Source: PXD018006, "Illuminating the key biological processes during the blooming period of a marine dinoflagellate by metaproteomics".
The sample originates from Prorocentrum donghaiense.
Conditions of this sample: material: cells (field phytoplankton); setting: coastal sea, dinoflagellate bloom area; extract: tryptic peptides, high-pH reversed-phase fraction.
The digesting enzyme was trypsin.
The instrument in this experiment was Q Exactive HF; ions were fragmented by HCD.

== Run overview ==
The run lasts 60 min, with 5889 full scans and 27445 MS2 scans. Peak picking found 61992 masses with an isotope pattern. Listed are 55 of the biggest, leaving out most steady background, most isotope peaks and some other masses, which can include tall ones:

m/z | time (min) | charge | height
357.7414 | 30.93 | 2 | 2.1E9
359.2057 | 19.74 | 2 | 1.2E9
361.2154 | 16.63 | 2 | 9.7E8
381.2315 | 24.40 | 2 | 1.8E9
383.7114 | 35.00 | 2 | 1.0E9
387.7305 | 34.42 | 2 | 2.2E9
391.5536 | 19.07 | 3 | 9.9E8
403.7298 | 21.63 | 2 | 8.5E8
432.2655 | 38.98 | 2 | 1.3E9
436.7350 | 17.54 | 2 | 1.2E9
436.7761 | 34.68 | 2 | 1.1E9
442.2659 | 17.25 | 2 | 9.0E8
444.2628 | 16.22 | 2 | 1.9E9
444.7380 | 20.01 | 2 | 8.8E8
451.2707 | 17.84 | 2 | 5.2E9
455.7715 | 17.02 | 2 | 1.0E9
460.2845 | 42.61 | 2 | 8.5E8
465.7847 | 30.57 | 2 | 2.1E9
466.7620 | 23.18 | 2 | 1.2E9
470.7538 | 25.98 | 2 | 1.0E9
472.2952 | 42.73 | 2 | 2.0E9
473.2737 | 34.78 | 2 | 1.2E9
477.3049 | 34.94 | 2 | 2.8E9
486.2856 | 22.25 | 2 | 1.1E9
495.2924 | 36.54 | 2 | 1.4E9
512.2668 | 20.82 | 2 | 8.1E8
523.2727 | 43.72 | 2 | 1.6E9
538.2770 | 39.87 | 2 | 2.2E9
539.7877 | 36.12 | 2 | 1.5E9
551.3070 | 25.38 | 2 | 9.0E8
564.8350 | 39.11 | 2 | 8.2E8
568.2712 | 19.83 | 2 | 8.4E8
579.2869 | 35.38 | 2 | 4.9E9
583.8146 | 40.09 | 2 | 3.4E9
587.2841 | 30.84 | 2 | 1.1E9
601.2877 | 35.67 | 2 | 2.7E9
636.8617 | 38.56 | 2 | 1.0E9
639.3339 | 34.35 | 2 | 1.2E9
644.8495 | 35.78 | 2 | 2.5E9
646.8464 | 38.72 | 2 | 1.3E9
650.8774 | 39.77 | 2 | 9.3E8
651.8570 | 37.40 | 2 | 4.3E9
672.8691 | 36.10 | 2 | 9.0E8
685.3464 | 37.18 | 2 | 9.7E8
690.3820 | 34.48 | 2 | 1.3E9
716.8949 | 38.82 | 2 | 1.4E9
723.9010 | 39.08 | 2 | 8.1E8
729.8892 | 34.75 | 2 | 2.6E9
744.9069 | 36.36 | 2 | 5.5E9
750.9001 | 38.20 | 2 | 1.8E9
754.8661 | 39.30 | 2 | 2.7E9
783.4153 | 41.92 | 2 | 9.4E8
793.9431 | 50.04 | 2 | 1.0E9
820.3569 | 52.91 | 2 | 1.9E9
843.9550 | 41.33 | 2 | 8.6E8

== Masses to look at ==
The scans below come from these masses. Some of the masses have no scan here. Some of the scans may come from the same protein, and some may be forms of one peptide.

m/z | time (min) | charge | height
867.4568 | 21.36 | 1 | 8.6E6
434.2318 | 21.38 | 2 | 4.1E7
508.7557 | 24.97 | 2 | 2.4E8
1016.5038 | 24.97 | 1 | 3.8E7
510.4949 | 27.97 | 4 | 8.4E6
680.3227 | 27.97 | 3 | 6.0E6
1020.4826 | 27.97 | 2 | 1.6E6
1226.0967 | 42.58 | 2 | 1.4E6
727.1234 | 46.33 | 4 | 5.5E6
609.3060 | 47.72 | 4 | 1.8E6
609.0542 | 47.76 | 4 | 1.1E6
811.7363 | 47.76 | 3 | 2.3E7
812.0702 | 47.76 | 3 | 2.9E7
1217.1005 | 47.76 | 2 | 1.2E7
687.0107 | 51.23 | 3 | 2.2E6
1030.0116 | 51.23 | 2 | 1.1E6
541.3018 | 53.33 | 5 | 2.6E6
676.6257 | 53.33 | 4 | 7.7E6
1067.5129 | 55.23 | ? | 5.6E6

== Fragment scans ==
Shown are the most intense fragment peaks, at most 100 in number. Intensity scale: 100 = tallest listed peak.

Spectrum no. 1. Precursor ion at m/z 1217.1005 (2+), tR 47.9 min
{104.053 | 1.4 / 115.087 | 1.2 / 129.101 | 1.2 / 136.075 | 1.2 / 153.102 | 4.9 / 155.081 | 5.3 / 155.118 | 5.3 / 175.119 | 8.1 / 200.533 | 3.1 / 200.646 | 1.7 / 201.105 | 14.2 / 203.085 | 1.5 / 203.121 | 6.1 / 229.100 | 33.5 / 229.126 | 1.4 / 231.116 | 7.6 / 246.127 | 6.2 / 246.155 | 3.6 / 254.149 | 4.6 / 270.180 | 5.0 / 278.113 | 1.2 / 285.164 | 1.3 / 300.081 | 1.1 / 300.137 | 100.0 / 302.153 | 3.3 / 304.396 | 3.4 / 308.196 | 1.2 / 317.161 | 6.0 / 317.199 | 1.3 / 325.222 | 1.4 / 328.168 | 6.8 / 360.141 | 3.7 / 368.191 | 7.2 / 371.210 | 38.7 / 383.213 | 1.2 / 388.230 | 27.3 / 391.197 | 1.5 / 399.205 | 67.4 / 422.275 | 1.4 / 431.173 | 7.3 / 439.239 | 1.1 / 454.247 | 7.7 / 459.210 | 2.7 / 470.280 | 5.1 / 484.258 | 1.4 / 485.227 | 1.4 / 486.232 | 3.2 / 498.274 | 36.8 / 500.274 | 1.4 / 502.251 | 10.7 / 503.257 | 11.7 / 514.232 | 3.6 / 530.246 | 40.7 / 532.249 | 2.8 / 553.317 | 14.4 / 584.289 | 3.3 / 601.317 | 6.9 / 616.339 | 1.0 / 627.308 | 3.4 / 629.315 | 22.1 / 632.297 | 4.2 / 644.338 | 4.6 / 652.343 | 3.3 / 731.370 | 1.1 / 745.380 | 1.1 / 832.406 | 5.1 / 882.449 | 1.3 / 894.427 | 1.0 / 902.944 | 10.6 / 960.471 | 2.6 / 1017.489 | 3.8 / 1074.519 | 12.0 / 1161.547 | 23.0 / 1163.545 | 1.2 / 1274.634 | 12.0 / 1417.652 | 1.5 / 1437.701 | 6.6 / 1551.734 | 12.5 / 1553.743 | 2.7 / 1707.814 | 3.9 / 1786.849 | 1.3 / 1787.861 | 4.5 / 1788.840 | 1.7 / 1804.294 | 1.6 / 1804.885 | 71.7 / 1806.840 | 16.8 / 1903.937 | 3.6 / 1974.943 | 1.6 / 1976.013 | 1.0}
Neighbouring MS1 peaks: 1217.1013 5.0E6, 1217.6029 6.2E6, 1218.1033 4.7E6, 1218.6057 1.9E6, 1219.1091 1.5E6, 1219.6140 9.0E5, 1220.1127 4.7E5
Peak assignments: 175.119 y1 +R | 246.155 y2 +A | 317.199 y3 +A | 388.230 y4 +A | 503.257 y5 +D | 632.297 y6 +E | 745.380 y7 +L | 832.406 y8 +S | 960.471 y9 +Q | 1017.489 y10 +G | 1074.519 y11 +G | 1161.547 y12 +S | 1274.634 y13 +L | 1437.701 y14 +Y | 1551.734 y15 +N | 1707.814 y17 +GV | 1804.885 y18 +P | 902.944 y18²⁺ | 1903.937 y19 +V | 231.116 b2 +VM | 328.168 b3 +P | 459.210 b4 +M | 530.246 b5 +A | 629.315 b6 +V | 882.449 b9 +PGV | 229.126 y2-NH3 | 371.210 y4-NH3 | 486.232 y5-NH3 | 1786.849 y18-H2O | 1787.861 y18-NH3 | 894.427 y18-NH3²⁺ | 203.121 a2 | 502.251 a5 | 601.317 a6 | 155.081 int(PG) | 201.105 int(MP-CO) | 203.085 int(MA) | 229.100 int(MP) | 254.149 int(VPG) | 278.113 int(NY) | 300.137 int(PMA) | 302.153 int(MAV) | 360.141 int(MPM) | 368.191 int(PGVN) | 391.197 int(NYL) | 399.205 int(PMAV) | 644.338 int(PGVNYL) | 104.053 M immonium | 136.075 Y immonium
Likeliest peptide: VMPMAVPGVNYLSGGQSLEDAAAR
Assignment confidence: very high, 99%
Not ruled out: none
From: fructose-bisphosphate aldolase (PCOR1329_LOCUS46870, A0ABN9UAY1, Prorocentrum cordatum)

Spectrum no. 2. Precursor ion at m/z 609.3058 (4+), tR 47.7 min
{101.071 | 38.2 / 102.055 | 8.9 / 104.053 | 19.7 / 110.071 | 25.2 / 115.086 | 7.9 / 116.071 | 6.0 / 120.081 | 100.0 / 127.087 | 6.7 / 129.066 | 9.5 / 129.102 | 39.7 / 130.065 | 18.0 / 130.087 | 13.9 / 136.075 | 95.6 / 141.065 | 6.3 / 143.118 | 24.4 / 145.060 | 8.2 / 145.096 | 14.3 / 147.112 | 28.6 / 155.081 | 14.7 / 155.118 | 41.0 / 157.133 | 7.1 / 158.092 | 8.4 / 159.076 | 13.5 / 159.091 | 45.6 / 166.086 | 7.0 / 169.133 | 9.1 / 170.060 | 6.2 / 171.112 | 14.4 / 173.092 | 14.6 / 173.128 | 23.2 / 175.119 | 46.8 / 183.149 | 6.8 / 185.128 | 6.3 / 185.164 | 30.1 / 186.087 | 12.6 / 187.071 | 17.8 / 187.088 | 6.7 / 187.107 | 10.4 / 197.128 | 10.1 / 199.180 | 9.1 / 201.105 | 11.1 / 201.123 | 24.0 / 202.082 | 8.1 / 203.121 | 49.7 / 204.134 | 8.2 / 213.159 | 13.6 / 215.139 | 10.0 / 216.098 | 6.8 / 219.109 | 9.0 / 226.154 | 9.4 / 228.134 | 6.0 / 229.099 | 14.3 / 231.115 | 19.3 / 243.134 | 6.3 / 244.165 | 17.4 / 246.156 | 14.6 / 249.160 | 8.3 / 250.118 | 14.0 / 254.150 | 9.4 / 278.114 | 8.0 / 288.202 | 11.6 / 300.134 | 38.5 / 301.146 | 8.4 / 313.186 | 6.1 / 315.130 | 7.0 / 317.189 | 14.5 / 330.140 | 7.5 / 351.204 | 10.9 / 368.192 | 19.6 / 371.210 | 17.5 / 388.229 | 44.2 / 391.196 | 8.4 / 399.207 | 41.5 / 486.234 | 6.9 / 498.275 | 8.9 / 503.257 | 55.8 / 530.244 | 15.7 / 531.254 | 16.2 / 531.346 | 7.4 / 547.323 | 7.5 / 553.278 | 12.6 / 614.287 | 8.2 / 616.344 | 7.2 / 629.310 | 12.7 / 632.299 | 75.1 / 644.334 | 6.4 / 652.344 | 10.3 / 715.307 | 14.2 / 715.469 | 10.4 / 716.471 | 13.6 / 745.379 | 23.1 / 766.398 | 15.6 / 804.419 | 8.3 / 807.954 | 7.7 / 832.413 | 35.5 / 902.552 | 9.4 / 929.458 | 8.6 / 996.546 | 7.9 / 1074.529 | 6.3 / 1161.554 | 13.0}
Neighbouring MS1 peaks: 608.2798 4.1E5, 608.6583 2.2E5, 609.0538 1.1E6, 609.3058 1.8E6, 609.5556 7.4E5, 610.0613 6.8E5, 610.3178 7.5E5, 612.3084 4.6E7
Peak assignments: 175.119 y1 +R | 246.156 y2 +A | 317.189 y3 +A | 388.229 y4 +A | 503.257 y5 +D | 632.299 y6 +E | 745.379 y7 +L | 832.413 y8 +S | 1074.529 y11 +GGQ | 1161.554 y12 +S | 231.115 b2 +VM | 530.244 b5 +PMA | 629.310 b6 +V | 158.092 y1-NH3 | 486.234 y5-NH3 | 614.287 y6-H2O | 203.121 a2 | 202.082 int(SGG) | 254.150 int(VPG) | 300.134 int(PMA) | 330.140 int(SGGQ) | 368.192 int(PGVN) | 391.196 int(NYL) | 399.207 int(PMAV) | 531.254 int(PGVNY) | 553.278 int(PMAVPG) | 644.334 int(PGVNYL) | 101.071 Q immonium | 102.055 E immonium | 104.053 M immonium | 136.075 Y immonium
Likeliest peptide: VMPMAVPGVNYLSGGQSLEDAAAR picked at isotope +1
Assignment confidence: very high, 98%
Not ruled out: none
From: fructose-bisphosphate aldolase (PCOR1329_LOCUS46870, A0ABN9UAY1, Prorocentrum cordatum)

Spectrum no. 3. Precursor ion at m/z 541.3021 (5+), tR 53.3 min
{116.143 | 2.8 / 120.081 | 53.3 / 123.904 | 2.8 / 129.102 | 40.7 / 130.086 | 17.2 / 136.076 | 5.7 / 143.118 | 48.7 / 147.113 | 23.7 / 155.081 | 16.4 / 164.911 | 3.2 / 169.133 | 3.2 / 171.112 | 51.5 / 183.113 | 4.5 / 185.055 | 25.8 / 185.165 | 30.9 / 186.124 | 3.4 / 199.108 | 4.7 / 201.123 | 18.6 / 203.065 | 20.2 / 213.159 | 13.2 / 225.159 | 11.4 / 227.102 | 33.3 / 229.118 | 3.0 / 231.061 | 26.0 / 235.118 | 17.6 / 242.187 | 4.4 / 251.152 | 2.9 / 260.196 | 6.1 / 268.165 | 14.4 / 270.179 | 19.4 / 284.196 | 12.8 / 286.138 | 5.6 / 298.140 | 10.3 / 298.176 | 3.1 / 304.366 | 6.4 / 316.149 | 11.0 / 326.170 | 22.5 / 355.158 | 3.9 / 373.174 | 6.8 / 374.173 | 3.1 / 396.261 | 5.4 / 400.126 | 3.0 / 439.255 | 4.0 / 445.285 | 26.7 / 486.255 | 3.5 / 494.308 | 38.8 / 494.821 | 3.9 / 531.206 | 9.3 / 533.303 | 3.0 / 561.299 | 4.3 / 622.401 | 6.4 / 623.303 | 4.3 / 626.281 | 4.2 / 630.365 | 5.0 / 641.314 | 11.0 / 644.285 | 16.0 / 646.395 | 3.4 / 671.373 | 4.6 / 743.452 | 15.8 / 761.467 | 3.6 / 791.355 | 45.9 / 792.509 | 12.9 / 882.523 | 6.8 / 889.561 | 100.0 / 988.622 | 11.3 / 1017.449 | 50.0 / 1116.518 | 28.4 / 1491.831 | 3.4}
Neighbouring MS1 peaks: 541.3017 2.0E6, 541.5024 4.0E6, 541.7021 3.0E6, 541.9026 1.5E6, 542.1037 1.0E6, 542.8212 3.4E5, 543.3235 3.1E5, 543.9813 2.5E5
Peak assignments: 147.113 y1 +K | 260.196 y2 +L | 494.308 y4 +PH | 622.401 y5 +K | 792.509 y7 +GI | 889.561 y8 +P | 445.285 y8²⁺ | 988.622 y9 +V | 494.821 y9²⁺ | 231.061 b2 +DD | 531.206 b5 +DGK | 644.285 b6 +L | 791.355 b7 +F | 1017.449 b9 +PE | 1116.518 b10 +V | 129.102 y1-H2O | 130.086 y1-NH3 | 242.187 y2-H2O | 626.281 b6-H2O | 203.065 a2 | 143.118 int(LG-CO) | 155.081 int(PG) | 171.112 int(LG) | 183.113 int(LS-H2O) | 185.165 int(VL-CO) | 186.124 int(GK) | 199.108 int(PE-CO) | 201.123 int(LS) | 213.159 int(VL) | 227.102 int(PE) | 229.118 int(EV) | 235.118 int(PH) | 268.165 int(PGI) | 270.179 int(GIV) | 284.196 int(LGI) | 286.138 int(N(deam)LG) | 298.140 int(LSN(deam)-H2O) | 316.149 int(LSN(deam)) | 326.170 int(PEV) | 374.173 int(FPE) | 396.261 int(PGIK) | 439.255 int(PEVL) | 641.314 int(PEVLSN(deam)) | 120.081 F immonium
Likeliest peptide: DDDGKLFPEVLSN(deam)LGIVPGIKPHLK
Assignment confidence: moderate, 65%
Not ruled out: DDDGKLFPEVLSNLGIVPGIKPHLK picked at isotope +1 [very low, 25%]
From: fructose-bisphosphate aldolase (PCOR1329_LOCUS46870, A0ABN9UAY1, Prorocentrum cordatum)

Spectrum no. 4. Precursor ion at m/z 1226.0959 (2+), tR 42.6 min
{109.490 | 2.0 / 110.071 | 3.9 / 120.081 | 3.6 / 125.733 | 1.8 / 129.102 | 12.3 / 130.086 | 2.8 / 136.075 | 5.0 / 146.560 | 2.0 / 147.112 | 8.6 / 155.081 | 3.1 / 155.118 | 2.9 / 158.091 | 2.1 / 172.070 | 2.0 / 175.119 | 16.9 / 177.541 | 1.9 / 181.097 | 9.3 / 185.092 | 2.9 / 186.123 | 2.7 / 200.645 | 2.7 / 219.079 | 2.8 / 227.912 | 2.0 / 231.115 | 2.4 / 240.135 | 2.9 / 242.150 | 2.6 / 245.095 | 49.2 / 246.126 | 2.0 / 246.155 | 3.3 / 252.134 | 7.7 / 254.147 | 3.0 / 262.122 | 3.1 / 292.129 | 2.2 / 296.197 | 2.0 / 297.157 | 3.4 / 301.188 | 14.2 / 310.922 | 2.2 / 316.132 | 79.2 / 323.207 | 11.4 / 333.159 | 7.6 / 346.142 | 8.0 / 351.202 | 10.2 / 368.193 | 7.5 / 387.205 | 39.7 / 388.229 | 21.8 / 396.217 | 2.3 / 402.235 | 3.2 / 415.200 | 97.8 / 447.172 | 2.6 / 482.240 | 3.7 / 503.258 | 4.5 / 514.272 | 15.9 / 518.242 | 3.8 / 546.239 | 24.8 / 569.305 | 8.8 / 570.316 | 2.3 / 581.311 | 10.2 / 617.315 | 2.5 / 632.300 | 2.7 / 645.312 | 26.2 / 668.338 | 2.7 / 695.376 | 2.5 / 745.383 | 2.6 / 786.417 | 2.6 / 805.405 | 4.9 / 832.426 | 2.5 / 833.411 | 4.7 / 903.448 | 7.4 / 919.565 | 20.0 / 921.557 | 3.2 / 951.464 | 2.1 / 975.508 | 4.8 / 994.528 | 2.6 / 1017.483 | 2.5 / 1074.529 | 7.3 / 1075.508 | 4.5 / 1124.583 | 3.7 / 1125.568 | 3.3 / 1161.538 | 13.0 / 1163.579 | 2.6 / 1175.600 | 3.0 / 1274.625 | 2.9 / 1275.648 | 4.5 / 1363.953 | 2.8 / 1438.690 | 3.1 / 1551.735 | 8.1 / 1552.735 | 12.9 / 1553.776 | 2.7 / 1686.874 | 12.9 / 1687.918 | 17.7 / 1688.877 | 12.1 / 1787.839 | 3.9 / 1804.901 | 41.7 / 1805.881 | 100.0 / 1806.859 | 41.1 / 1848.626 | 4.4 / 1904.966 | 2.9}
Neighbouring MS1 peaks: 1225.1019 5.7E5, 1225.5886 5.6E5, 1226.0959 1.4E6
Peak assignments: 175.119 y1 +R | 246.155 y2 +A | 388.229 y4 +AA | 503.258 y5 +D | 632.300 y6 +E | 745.383 y7 +L | 832.426 y8 +S | 1017.483 y10 +GQ | 1074.529 y11 +G | 1161.538 y12 +S | 1274.625 y13 +L | 1551.735 y15 +NY | 1804.901 y18 +PGV | 231.115 b2 +VM | 546.239 b5 +PM(ox)A | 645.312 b6 +V | 158.091 y1-NH3 | 1787.839 y18-NH3 | 482.240 b5-CH4SO | 581.311 b6-CH4SO | 1553.776 b16-CH4SO | 518.242 a5 | 617.315 a6 | 254.147 int(VPG) | 316.132 int(PM(ox)A) | 368.193 int(PGVN) | 415.200 int(PM(ox)AV) | 447.172 int(MPM(ox)A) | 136.075 Y immonium | 1552.735 y15 iso1
Likeliest peptide: VMPM(ox)AVPGVNYLSGGQSLEDAAAR picked at isotope +2
Assignment confidence: low, 55%
Not ruled out: VMPM(ox)AVPGVN(deam)YLSGGQSLEDAAAR picked at isotope +1 [very low, 35%]
From: fructose-bisphosphate aldolase (PCOR1329_LOCUS46870, A0ABN9UAY1, Prorocentrum cordatum)

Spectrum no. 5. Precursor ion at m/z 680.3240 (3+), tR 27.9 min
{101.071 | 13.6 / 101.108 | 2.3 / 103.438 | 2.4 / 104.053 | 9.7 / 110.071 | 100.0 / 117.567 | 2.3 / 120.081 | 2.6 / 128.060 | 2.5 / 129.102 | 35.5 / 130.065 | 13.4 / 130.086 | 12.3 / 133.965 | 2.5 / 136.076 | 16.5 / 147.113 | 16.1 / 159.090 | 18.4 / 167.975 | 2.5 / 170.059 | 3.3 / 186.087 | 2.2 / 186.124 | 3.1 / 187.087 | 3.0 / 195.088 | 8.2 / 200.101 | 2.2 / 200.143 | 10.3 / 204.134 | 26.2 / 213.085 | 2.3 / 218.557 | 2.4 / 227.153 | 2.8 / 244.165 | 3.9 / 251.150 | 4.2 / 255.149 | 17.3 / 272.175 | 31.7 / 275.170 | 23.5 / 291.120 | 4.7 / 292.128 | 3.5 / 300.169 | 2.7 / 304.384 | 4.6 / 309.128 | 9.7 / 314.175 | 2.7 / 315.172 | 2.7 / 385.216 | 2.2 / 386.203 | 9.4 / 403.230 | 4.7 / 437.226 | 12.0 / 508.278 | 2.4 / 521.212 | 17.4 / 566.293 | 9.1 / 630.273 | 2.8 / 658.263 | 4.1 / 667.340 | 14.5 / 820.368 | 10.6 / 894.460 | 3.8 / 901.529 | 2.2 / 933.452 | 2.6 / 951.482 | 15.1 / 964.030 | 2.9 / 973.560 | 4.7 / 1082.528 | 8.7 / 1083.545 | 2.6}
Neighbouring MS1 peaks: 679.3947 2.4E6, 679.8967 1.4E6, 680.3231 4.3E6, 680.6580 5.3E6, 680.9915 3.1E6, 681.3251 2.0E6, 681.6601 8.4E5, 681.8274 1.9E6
Peak assignments: 147.113 y1 +K | 204.134 y2 +G | 275.170 y3 +A | 403.230 y4 +Q | 566.293 y5 +Y | 667.340 y6 +T | 894.460 y8 +NI | 951.482 y9 +G | 1082.528 y10 +M | 300.169 b2 +WL | 437.226 b3 +H | 820.368 b7 | 630.273 b11²⁺ | 129.102 y1-H2O | 130.086 y1-NH3 | 186.124 y2-H2O | 385.216 y4-H2O | 386.203 y4-NH3 | 272.175 a2 | 195.088 int(HG) | 200.101 int(QA) | 213.085 int(PD) | 251.150 int(LH) | 292.128 int(YQ) | 309.128 int(HGN) | 101.071 Q immonium | 101.108 K immonium | 104.053 M immonium | 110.071 H immonium | 136.076 Y immonium | 159.090 W immonium
Likeliest peptide: WLHGNPDHMGNITYQAGK
Assignment confidence: very high, 99%
Not ruled out: none
From: Uncharacterized protein (PCOR1329_LOCUS34936, A0ABN9T368, Prorocentrum cordatum)

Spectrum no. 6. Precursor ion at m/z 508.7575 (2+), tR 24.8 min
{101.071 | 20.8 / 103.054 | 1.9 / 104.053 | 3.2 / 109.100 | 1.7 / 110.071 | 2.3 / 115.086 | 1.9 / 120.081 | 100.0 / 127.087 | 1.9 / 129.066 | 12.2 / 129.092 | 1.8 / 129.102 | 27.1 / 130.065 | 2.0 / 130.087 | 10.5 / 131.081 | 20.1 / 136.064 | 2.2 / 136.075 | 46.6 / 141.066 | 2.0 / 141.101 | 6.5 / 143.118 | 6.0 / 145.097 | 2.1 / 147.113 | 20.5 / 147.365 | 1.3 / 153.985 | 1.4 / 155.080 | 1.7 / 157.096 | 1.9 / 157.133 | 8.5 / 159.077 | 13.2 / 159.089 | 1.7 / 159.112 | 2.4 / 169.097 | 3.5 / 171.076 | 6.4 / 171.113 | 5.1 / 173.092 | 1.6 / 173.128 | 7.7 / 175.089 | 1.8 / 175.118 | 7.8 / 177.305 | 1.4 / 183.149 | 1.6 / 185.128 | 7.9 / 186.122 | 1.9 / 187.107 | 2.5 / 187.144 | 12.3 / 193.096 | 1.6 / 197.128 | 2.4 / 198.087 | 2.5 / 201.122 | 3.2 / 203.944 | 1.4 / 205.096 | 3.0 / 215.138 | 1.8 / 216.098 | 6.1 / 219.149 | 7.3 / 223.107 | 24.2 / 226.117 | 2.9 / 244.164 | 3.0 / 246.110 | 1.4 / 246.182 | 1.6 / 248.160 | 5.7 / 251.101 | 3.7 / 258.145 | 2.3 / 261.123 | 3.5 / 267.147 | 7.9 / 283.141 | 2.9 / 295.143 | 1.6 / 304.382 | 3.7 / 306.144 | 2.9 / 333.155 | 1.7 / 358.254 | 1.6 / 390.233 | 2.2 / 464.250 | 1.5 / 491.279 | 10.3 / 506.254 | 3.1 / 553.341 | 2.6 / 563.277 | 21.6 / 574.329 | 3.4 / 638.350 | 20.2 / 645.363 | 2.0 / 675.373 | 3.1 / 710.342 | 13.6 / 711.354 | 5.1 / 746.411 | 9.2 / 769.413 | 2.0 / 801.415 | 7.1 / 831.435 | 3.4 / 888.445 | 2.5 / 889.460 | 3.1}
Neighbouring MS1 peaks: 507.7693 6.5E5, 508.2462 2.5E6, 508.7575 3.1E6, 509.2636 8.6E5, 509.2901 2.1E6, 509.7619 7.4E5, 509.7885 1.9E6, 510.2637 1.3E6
Peak assignments: 147.113 y1 +K | 246.182 y2 +V | 390.233 y4 +GS | 491.279 y5 +T | 638.350 y6 +F | 801.415 y7 +Y | 888.445 y8 +S | 129.066 b2 +GA | 216.098 b3 +S | 129.102 y1-H2O | 130.087 y1-NH3 | 198.087 b3-H2O | 101.071 a2 | 131.081 int(AS-CO) | 141.066 int(AS-H2O) | 159.077 int(AS) | 159.112 int(SV-CO) | 169.097 int(SV-H2O) | 187.107 int(SV) | 223.107 int(SY-CO) | 246.110 int(TGS) | 251.101 int(SY) | 306.144 int(FTG) | 120.081 F immonium | 136.075 Y immonium
Likeliest peptide: GASYFTGSVK
Assignment confidence: very high, 99%
Not ruled out: none
From: Photosynthesis system II assembly factor Ycf48/Hcf136-like domain-containing protein (PCOR1329_LOCUS42179, A0ABN9TTD9, Prorocentrum cordatum)

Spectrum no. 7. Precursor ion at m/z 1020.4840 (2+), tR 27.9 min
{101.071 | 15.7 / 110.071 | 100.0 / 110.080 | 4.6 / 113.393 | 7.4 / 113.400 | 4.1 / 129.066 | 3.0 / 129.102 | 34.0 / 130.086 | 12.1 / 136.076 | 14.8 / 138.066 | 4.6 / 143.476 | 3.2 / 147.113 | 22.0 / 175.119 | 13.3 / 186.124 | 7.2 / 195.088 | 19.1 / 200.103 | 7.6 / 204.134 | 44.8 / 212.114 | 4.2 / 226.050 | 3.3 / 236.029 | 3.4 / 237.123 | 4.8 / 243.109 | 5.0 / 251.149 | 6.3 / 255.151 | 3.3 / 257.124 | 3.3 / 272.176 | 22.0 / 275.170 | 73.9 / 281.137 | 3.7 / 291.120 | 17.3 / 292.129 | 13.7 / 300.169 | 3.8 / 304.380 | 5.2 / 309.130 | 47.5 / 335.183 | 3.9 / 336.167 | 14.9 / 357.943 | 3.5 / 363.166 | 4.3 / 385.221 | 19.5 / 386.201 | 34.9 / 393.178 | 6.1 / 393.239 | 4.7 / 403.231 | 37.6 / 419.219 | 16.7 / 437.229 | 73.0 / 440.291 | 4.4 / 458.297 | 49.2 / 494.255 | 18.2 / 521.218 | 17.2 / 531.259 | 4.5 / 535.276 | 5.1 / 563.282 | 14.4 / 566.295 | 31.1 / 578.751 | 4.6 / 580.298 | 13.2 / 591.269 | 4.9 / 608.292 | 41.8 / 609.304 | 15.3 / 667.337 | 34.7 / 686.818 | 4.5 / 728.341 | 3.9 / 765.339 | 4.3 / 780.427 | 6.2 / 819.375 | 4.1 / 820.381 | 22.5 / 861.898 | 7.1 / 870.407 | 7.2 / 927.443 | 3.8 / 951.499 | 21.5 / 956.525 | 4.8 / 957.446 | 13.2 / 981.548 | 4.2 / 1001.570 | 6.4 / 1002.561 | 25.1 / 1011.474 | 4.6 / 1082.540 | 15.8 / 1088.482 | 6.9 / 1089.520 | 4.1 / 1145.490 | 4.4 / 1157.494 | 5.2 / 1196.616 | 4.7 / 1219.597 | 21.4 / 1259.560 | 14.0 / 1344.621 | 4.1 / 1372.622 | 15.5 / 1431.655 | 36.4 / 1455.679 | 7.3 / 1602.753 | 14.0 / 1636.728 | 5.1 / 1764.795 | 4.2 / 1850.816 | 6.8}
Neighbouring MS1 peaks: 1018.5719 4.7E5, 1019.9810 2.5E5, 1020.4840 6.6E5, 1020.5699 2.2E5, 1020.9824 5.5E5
Peak assignments: 147.113 y1 +K | 204.134 y2 +G | 275.170 y3 +A | 403.231 y4 +Q | 566.295 y5 +Y | 667.337 y6 +T | 780.427 y7 +I | 951.499 y9 +GN | 1082.540 y10 +M | 1219.597 y11 +H | 1431.655 y13 +PD | 1602.753 y15 +GN | 870.407 y16²⁺ +H | 300.169 b2 +WL | 437.229 b3 +H | 494.255 b4 +G | 608.292 b5 +N | 820.381 b7 +PD | 957.446 b8 +H | 1088.482 b9 +M | 1145.490 b10 +G | 1259.560 b11 +N | 1372.622 b12 +I | 686.818 b12²⁺ | 1636.728 b14 +TY | 1764.795 b15 +Q | 129.102 y1-H2O | 130.086 y1-NH3 | 186.124 y2-H2O | 385.221 y4-H2O | 386.201 y4-NH3 | 861.898 y16-NH3²⁺ | 419.219 b3-H2O | 591.269 b5-NH3 | 1455.679 b13-H2O | 728.341 b13-H2O²⁺ | 272.176 a2 | 580.298 a5 | 1344.621 a12 | 1011.474 parent-NH3²⁺ | 129.066 int(AG) | 195.088 int(HG) | 200.103 int(QA) | 251.149 int(LH) | 257.124 int(QAG) | 292.129 int(YQ) | 309.130 int(HGN) | 363.166 int(YQA) | 393.178 int(TYQ) | 101.071 Q immonium | 110.071 H immonium | 136.076 Y immonium
Likeliest peptide: WLHGNPDHMGNITYQAGK picked at isotope +1
Assignment confidence: very high, 99%
Not ruled out: none
From: Uncharacterized protein (PCOR1329_LOCUS34936, A0ABN9T368, Prorocentrum cordatum)

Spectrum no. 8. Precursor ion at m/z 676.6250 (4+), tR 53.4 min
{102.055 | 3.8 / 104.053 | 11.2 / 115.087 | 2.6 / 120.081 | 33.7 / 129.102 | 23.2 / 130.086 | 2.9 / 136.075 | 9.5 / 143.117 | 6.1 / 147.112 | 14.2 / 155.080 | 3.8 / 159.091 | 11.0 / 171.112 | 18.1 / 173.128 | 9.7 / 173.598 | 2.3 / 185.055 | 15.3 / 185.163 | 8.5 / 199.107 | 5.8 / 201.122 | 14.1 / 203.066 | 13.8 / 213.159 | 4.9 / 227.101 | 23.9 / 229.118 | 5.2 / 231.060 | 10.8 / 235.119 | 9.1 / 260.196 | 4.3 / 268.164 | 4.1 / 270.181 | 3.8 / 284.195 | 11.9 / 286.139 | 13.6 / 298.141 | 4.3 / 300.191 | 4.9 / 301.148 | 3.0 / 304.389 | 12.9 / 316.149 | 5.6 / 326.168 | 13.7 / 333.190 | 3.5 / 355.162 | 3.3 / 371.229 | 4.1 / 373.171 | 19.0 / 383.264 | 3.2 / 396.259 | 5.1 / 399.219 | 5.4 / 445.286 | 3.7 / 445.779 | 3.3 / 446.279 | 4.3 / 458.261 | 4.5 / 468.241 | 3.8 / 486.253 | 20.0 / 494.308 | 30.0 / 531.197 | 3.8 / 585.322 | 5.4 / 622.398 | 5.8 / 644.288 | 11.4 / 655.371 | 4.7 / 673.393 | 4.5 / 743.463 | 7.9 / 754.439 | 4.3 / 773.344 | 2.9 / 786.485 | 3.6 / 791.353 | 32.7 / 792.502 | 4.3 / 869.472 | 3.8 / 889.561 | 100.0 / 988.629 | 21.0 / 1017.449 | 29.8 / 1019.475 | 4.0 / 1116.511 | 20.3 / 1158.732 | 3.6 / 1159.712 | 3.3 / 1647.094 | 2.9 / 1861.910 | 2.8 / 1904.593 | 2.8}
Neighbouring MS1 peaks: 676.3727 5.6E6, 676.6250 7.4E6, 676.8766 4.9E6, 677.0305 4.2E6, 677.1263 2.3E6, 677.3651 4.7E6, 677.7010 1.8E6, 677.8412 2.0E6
Peak assignments: 147.112 y1 +K | 260.196 y2 +L | 494.308 y4 +PH | 622.398 y5 +K | 792.502 y7 +GI | 889.561 y8 +P | 445.286 y8²⁺ | 988.629 y9 +V | 1158.732 y11 +GI | 231.060 b2 +DD | 531.197 b5 +DGK | 644.288 b6 +L | 791.353 b7 +F | 1017.449 b9 +PE | 1116.511 b10 +V | 129.102 y1-H2O | 130.086 y1-NH3 | 773.344 b7-H2O | 203.066 a2 | 143.117 int(LG-CO) | 155.080 int(PG) | 171.112 int(LG) | 173.128 int(LS-CO) | 185.163 int(VL-CO) | 199.107 int(PE-CO) | 201.122 int(LS) | 213.159 int(VL) | 227.101 int(PE) | 229.118 int(EV) | 235.119 int(PH) | 268.164 int(PGI) | 270.181 int(GIV) | 284.195 int(LGI) | 286.139 int(N(deam)LG) | 298.141 int(LSN(deam)-H2O) | 300.191 int(VLS) | 301.148 int(DGK) | 316.149 int(LSN(deam)) | 326.168 int(PEV) | 373.171 int(SN(deam)LG) | 383.264 int(LGIV) | 396.259 int(PGIK) | 399.219 int(N(deam)LGI) | 102.055 E immonium | 120.081 F immonium
Likeliest peptide: DDDGKLFPEVLSN(deam)LGIVPGIKPHLK picked at isotope +1
Assignment confidence: high, 85%
Not ruled out: DDDGKLFPEVLSNLGIVPGIKPHLK picked at isotope +2 [very low, 5%]
From: fructose-bisphosphate aldolase (PCOR1329_LOCUS46870, A0ABN9UAY1, Prorocentrum cordatum)

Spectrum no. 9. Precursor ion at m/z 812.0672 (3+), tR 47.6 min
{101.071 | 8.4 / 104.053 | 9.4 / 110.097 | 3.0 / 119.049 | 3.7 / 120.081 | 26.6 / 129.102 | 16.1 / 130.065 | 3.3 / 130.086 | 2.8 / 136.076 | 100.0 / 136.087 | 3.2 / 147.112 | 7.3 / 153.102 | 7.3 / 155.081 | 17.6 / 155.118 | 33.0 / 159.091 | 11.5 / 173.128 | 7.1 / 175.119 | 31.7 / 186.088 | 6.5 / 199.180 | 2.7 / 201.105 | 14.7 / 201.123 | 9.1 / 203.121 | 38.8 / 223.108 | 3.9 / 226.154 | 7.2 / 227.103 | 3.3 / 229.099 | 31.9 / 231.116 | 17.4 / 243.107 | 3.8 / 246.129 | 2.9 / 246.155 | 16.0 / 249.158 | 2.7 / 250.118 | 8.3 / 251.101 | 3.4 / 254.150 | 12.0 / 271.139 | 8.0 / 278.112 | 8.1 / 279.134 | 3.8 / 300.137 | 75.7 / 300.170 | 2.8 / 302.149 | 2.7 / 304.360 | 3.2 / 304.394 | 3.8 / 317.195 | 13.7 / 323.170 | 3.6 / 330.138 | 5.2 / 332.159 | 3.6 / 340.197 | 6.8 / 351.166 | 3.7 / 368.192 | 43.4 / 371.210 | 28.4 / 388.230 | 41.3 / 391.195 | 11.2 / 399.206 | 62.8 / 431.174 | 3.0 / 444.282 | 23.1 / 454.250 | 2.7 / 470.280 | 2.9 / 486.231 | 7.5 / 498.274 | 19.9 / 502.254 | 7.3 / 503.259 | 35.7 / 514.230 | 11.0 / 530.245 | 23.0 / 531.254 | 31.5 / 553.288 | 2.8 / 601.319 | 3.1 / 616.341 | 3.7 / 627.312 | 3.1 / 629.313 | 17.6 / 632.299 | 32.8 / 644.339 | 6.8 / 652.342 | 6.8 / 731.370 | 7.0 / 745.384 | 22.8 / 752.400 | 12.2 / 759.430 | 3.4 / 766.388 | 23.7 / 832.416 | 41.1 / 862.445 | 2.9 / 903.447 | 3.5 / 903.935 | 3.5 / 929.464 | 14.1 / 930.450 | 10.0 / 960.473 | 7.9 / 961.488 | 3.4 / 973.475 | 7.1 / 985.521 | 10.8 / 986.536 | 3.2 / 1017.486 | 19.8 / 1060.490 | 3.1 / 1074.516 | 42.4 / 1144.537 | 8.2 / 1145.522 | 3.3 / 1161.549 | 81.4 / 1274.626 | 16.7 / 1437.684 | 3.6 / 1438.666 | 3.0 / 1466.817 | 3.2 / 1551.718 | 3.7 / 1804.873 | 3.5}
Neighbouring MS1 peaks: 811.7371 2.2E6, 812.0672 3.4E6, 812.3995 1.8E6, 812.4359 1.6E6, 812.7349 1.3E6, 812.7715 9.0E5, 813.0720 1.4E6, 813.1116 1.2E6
Peak assignments: 175.119 y1 +R | 246.155 y2 +A | 317.195 y3 +A | 388.230 y4 +A | 503.259 y5 +D | 632.299 y6 +E | 745.384 y7 +L | 832.416 y8 +S | 960.473 y9 +Q | 1017.486 y10 +G | 1074.516 y11 +G | 1161.549 y12 +S | 1274.626 y13 +L | 1437.684 y14 +Y | 1804.873 y18 | 231.116 b2 +VM | 530.245 b5 +PMA | 629.313 b6 +V | 486.231 y5-NH3 | 203.121 a2 | 300.170 a3 | 502.254 a5 | 601.319 a6 | 155.081 int(PG) | 173.128 int(LS-CO) | 186.088 int(GQ) | 201.105 int(MP-CO) | 201.123 int(LS) | 229.099 int(MP) | 243.107 int(GGQ) | 250.118 int(NY-CO) | 254.150 int(VPG) | 271.139 int(GVN) | 278.112 int(NY) | 300.137 int(PMA) | 330.138 int(SGGQ) | 368.192 int(PGVN) | 391.195 int(NYL) | 399.206 int(PMAV) | 431.174 int(MPMA) | 531.254 int(PGVNY) | 644.339 int(PGVNYL) | 101.071 Q immonium | 104.053 M immonium | 136.076 Y immonium
Likeliest peptide: VMPMAVPGVNYLSGGQSLEDAAAR picked at isotope +1
Assignment confidence: high, 95%
Not ruled out: none
From: fructose-bisphosphate aldolase (PCOR1329_LOCUS46870, A0ABN9UAY1, Prorocentrum cordatum)

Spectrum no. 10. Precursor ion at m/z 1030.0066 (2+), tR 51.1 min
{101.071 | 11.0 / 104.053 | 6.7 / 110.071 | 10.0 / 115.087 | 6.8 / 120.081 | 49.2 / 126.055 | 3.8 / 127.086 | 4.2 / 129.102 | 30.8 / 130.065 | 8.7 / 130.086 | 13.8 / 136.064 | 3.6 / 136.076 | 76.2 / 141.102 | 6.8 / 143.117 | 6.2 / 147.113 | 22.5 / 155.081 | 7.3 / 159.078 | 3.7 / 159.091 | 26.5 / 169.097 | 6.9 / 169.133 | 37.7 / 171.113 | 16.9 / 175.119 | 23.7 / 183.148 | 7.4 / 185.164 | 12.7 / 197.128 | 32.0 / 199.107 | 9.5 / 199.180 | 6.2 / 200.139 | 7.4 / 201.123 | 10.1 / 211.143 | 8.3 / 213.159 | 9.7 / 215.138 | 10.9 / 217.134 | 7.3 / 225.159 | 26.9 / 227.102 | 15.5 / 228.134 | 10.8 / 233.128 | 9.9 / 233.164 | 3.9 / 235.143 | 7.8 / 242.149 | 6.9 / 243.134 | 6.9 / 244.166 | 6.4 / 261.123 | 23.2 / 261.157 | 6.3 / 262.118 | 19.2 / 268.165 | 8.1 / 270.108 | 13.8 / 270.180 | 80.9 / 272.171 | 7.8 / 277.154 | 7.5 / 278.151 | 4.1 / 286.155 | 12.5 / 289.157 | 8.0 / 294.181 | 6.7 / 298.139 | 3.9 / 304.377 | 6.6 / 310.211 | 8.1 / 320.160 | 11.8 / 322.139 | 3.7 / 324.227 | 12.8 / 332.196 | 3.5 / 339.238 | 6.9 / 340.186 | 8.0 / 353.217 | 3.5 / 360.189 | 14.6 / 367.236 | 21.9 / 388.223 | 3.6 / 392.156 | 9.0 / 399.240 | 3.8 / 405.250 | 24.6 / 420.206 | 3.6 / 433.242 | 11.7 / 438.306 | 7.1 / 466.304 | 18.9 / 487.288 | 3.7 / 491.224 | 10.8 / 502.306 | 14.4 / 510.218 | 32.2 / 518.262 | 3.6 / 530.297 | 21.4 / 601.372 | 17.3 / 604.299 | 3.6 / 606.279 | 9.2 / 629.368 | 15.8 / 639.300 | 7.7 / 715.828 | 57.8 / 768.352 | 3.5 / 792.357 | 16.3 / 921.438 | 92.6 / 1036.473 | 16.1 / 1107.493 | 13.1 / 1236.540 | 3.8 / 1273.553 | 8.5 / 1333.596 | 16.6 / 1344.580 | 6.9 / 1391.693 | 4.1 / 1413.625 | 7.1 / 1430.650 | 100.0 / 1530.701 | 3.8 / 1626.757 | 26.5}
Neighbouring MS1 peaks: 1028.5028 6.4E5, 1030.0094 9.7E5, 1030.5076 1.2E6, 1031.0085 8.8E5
Peak assignments: 175.119 y1 +R | 289.157 y2 +N | 420.206 y3 +M | 606.279 y4 +W | 921.438 y6 +IW(ox) | 1036.473 y7 +N(deam) | 1107.493 y8 +A | 1236.540 y9 +E | 1333.596 y10 +P | 1430.650 y11 +P | 715.828 y11²⁺ | 1626.757 y13 +PV | 171.113 b2 +LG | 270.180 b3 +V | 433.242 b4 +Y | 530.297 b5 +P | 629.368 b6 +V | 1413.625 y11-NH3 | 143.117 a2 | 405.250 a4 | 601.372 a6 | 169.133 int(PV-CO) | 197.128 int(PV) | 199.107 int(PE-CO) | 227.102 int(PE) | 233.128 int(YP-CO) | 261.123 int(YP) | 294.181 int(PVP) | 298.139 int(PEA) | 320.160 int(GVY) | 360.189 int(VYP) | 510.218 int(PPEAN(deam)) | 104.053 M immonium | 136.076 Y immonium | 159.091 W immonium
Likeliest peptide: LGVYPVPPEAN(deam)IW(ox)WMNR
Assignment confidence: high, 95%
Not ruled out: none
From: Complex I-B17 (PCOR1329_LOCUS54808, A0ABN9V578, Prorocentrum cordatum)

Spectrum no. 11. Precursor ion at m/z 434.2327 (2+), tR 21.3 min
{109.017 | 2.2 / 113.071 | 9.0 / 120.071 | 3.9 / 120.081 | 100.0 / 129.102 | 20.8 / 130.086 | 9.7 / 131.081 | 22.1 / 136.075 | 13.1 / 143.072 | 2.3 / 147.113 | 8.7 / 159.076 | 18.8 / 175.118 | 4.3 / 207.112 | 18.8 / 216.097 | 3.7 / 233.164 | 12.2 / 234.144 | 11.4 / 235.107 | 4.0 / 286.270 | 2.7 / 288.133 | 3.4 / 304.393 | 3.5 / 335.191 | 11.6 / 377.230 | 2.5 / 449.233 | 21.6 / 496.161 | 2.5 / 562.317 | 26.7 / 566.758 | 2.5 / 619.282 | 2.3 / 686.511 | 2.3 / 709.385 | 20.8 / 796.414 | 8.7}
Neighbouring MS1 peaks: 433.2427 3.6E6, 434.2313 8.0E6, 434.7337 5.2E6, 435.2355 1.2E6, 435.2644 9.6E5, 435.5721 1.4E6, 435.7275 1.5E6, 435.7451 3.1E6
Peak assignments: 147.113 y1 +K | 234.144 y2 +S | 335.191 y3 +T | 449.233 y4 +N | 562.317 y5 +L | 709.385 y6 +F | 796.414 y7 +S | 159.076 b2 +AS | 129.102 y1-H2O | 130.086 y1-NH3 | 288.133 b3-H2O | 131.081 a2 | 207.112 int(SF-CO) | 216.097 int(NT) | 235.107 int(SF) | 120.081 F immonium
Likeliest peptide: ASFLNTSK
Assignment confidence: very high, 99%
Not ruled out: none
From: Uncharacterized protein (PCOR1329_LOCUS39044, A0ABN9TH65, Prorocentrum cordatum)

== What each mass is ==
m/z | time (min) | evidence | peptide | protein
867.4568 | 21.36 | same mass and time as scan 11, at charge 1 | ASFLNTSK | Uncharacterized protein (A0ABN9TH65)
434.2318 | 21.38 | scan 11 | ASFLNTSK | Uncharacterized protein (A0ABN9TH65)
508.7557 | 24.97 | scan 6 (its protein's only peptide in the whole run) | GASYFTGSVK | Photosynthesis system II assembly factor Ycf48/Hcf136-like domain-containing protein (A0ABN9TTD9) (rests on one peptide)
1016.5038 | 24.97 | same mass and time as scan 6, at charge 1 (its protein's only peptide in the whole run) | GASYFTGSVK | Photosynthesis system II assembly factor Ycf48/Hcf136-like domain-containing protein (A0ABN9TTD9) (rests on one peptide)
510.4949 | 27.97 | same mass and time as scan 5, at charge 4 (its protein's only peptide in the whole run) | WLHGNPDHMGNITYQAGK | Uncharacterized protein (A0ABN9T368) (rests on one peptide)
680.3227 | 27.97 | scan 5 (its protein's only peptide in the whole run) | WLHGNPDHMGNITYQAGK | Uncharacterized protein (A0ABN9T368) (rests on one peptide)
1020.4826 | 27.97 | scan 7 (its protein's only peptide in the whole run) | WLHGNPDHMGNITYQAGK picked at isotope +1 | Uncharacterized protein (A0ABN9T368) (rests on one peptide)
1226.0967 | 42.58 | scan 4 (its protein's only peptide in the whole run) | VMPM(ox)AVPGVNYLSGGQSLEDAAAR picked at isotope +2 (uncertain) | fructose-bisphosphate aldolase (A0ABN9UAY1) (rests on one peptide)
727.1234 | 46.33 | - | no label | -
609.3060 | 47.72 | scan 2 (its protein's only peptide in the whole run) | VMPMAVPGVNYLSGGQSLEDAAAR picked at isotope +1 | fructose-bisphosphate aldolase (A0ABN9UAY1) (rests on one peptide)
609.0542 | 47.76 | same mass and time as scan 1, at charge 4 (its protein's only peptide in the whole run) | VMPMAVPGVNYLSGGQSLEDAAAR | fructose-bisphosphate aldolase (A0ABN9UAY1) (rests on one peptide)
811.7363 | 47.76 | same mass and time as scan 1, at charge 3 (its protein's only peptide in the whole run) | VMPMAVPGVNYLSGGQSLEDAAAR | fructose-bisphosphate aldolase (A0ABN9UAY1) (rests on one peptide)
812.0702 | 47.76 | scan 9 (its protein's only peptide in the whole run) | VMPMAVPGVNYLSGGQSLEDAAAR picked at isotope +1 | fructose-bisphosphate aldolase (A0ABN9UAY1) (rests on one peptide)
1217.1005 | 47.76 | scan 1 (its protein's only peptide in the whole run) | VMPMAVPGVNYLSGGQSLEDAAAR | fructose-bisphosphate aldolase (A0ABN9UAY1) (rests on one peptide)
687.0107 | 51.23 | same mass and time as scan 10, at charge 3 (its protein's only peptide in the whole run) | LGVYPVPPEAN(deam)IW(ox)WMNR | Complex I-B17 (A0ABN9V578) (rests on one peptide)
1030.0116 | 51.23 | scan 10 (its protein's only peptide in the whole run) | LGVYPVPPEAN(deam)IW(ox)WMNR | Complex I-B17 (A0ABN9V578) (rests on one peptide)
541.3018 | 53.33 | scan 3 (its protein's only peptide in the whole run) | DDDGKLFPEVLSN(deam)LGIVPGIKPHLK (uncertain) | fructose-bisphosphate aldolase (A0ABN9UAY1) (rests on one peptide)
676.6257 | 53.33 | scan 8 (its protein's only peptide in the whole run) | DDDGKLFPEVLSN(deam)LGIVPGIKPHLK picked at isotope +1 | fructose-bisphosphate aldolase (A0ABN9UAY1) (rests on one peptide)
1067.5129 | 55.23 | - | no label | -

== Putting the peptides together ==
- Scans 1, 2, 3, 4, 8 and 9: 2 peptides of fructose-bisphosphate aldolase (PCOR1329_LOCUS46870, A0ABN9UAY1, Prorocentrum cordatum). These scans cover residues 172-196 and 345-368 of its 491 residues.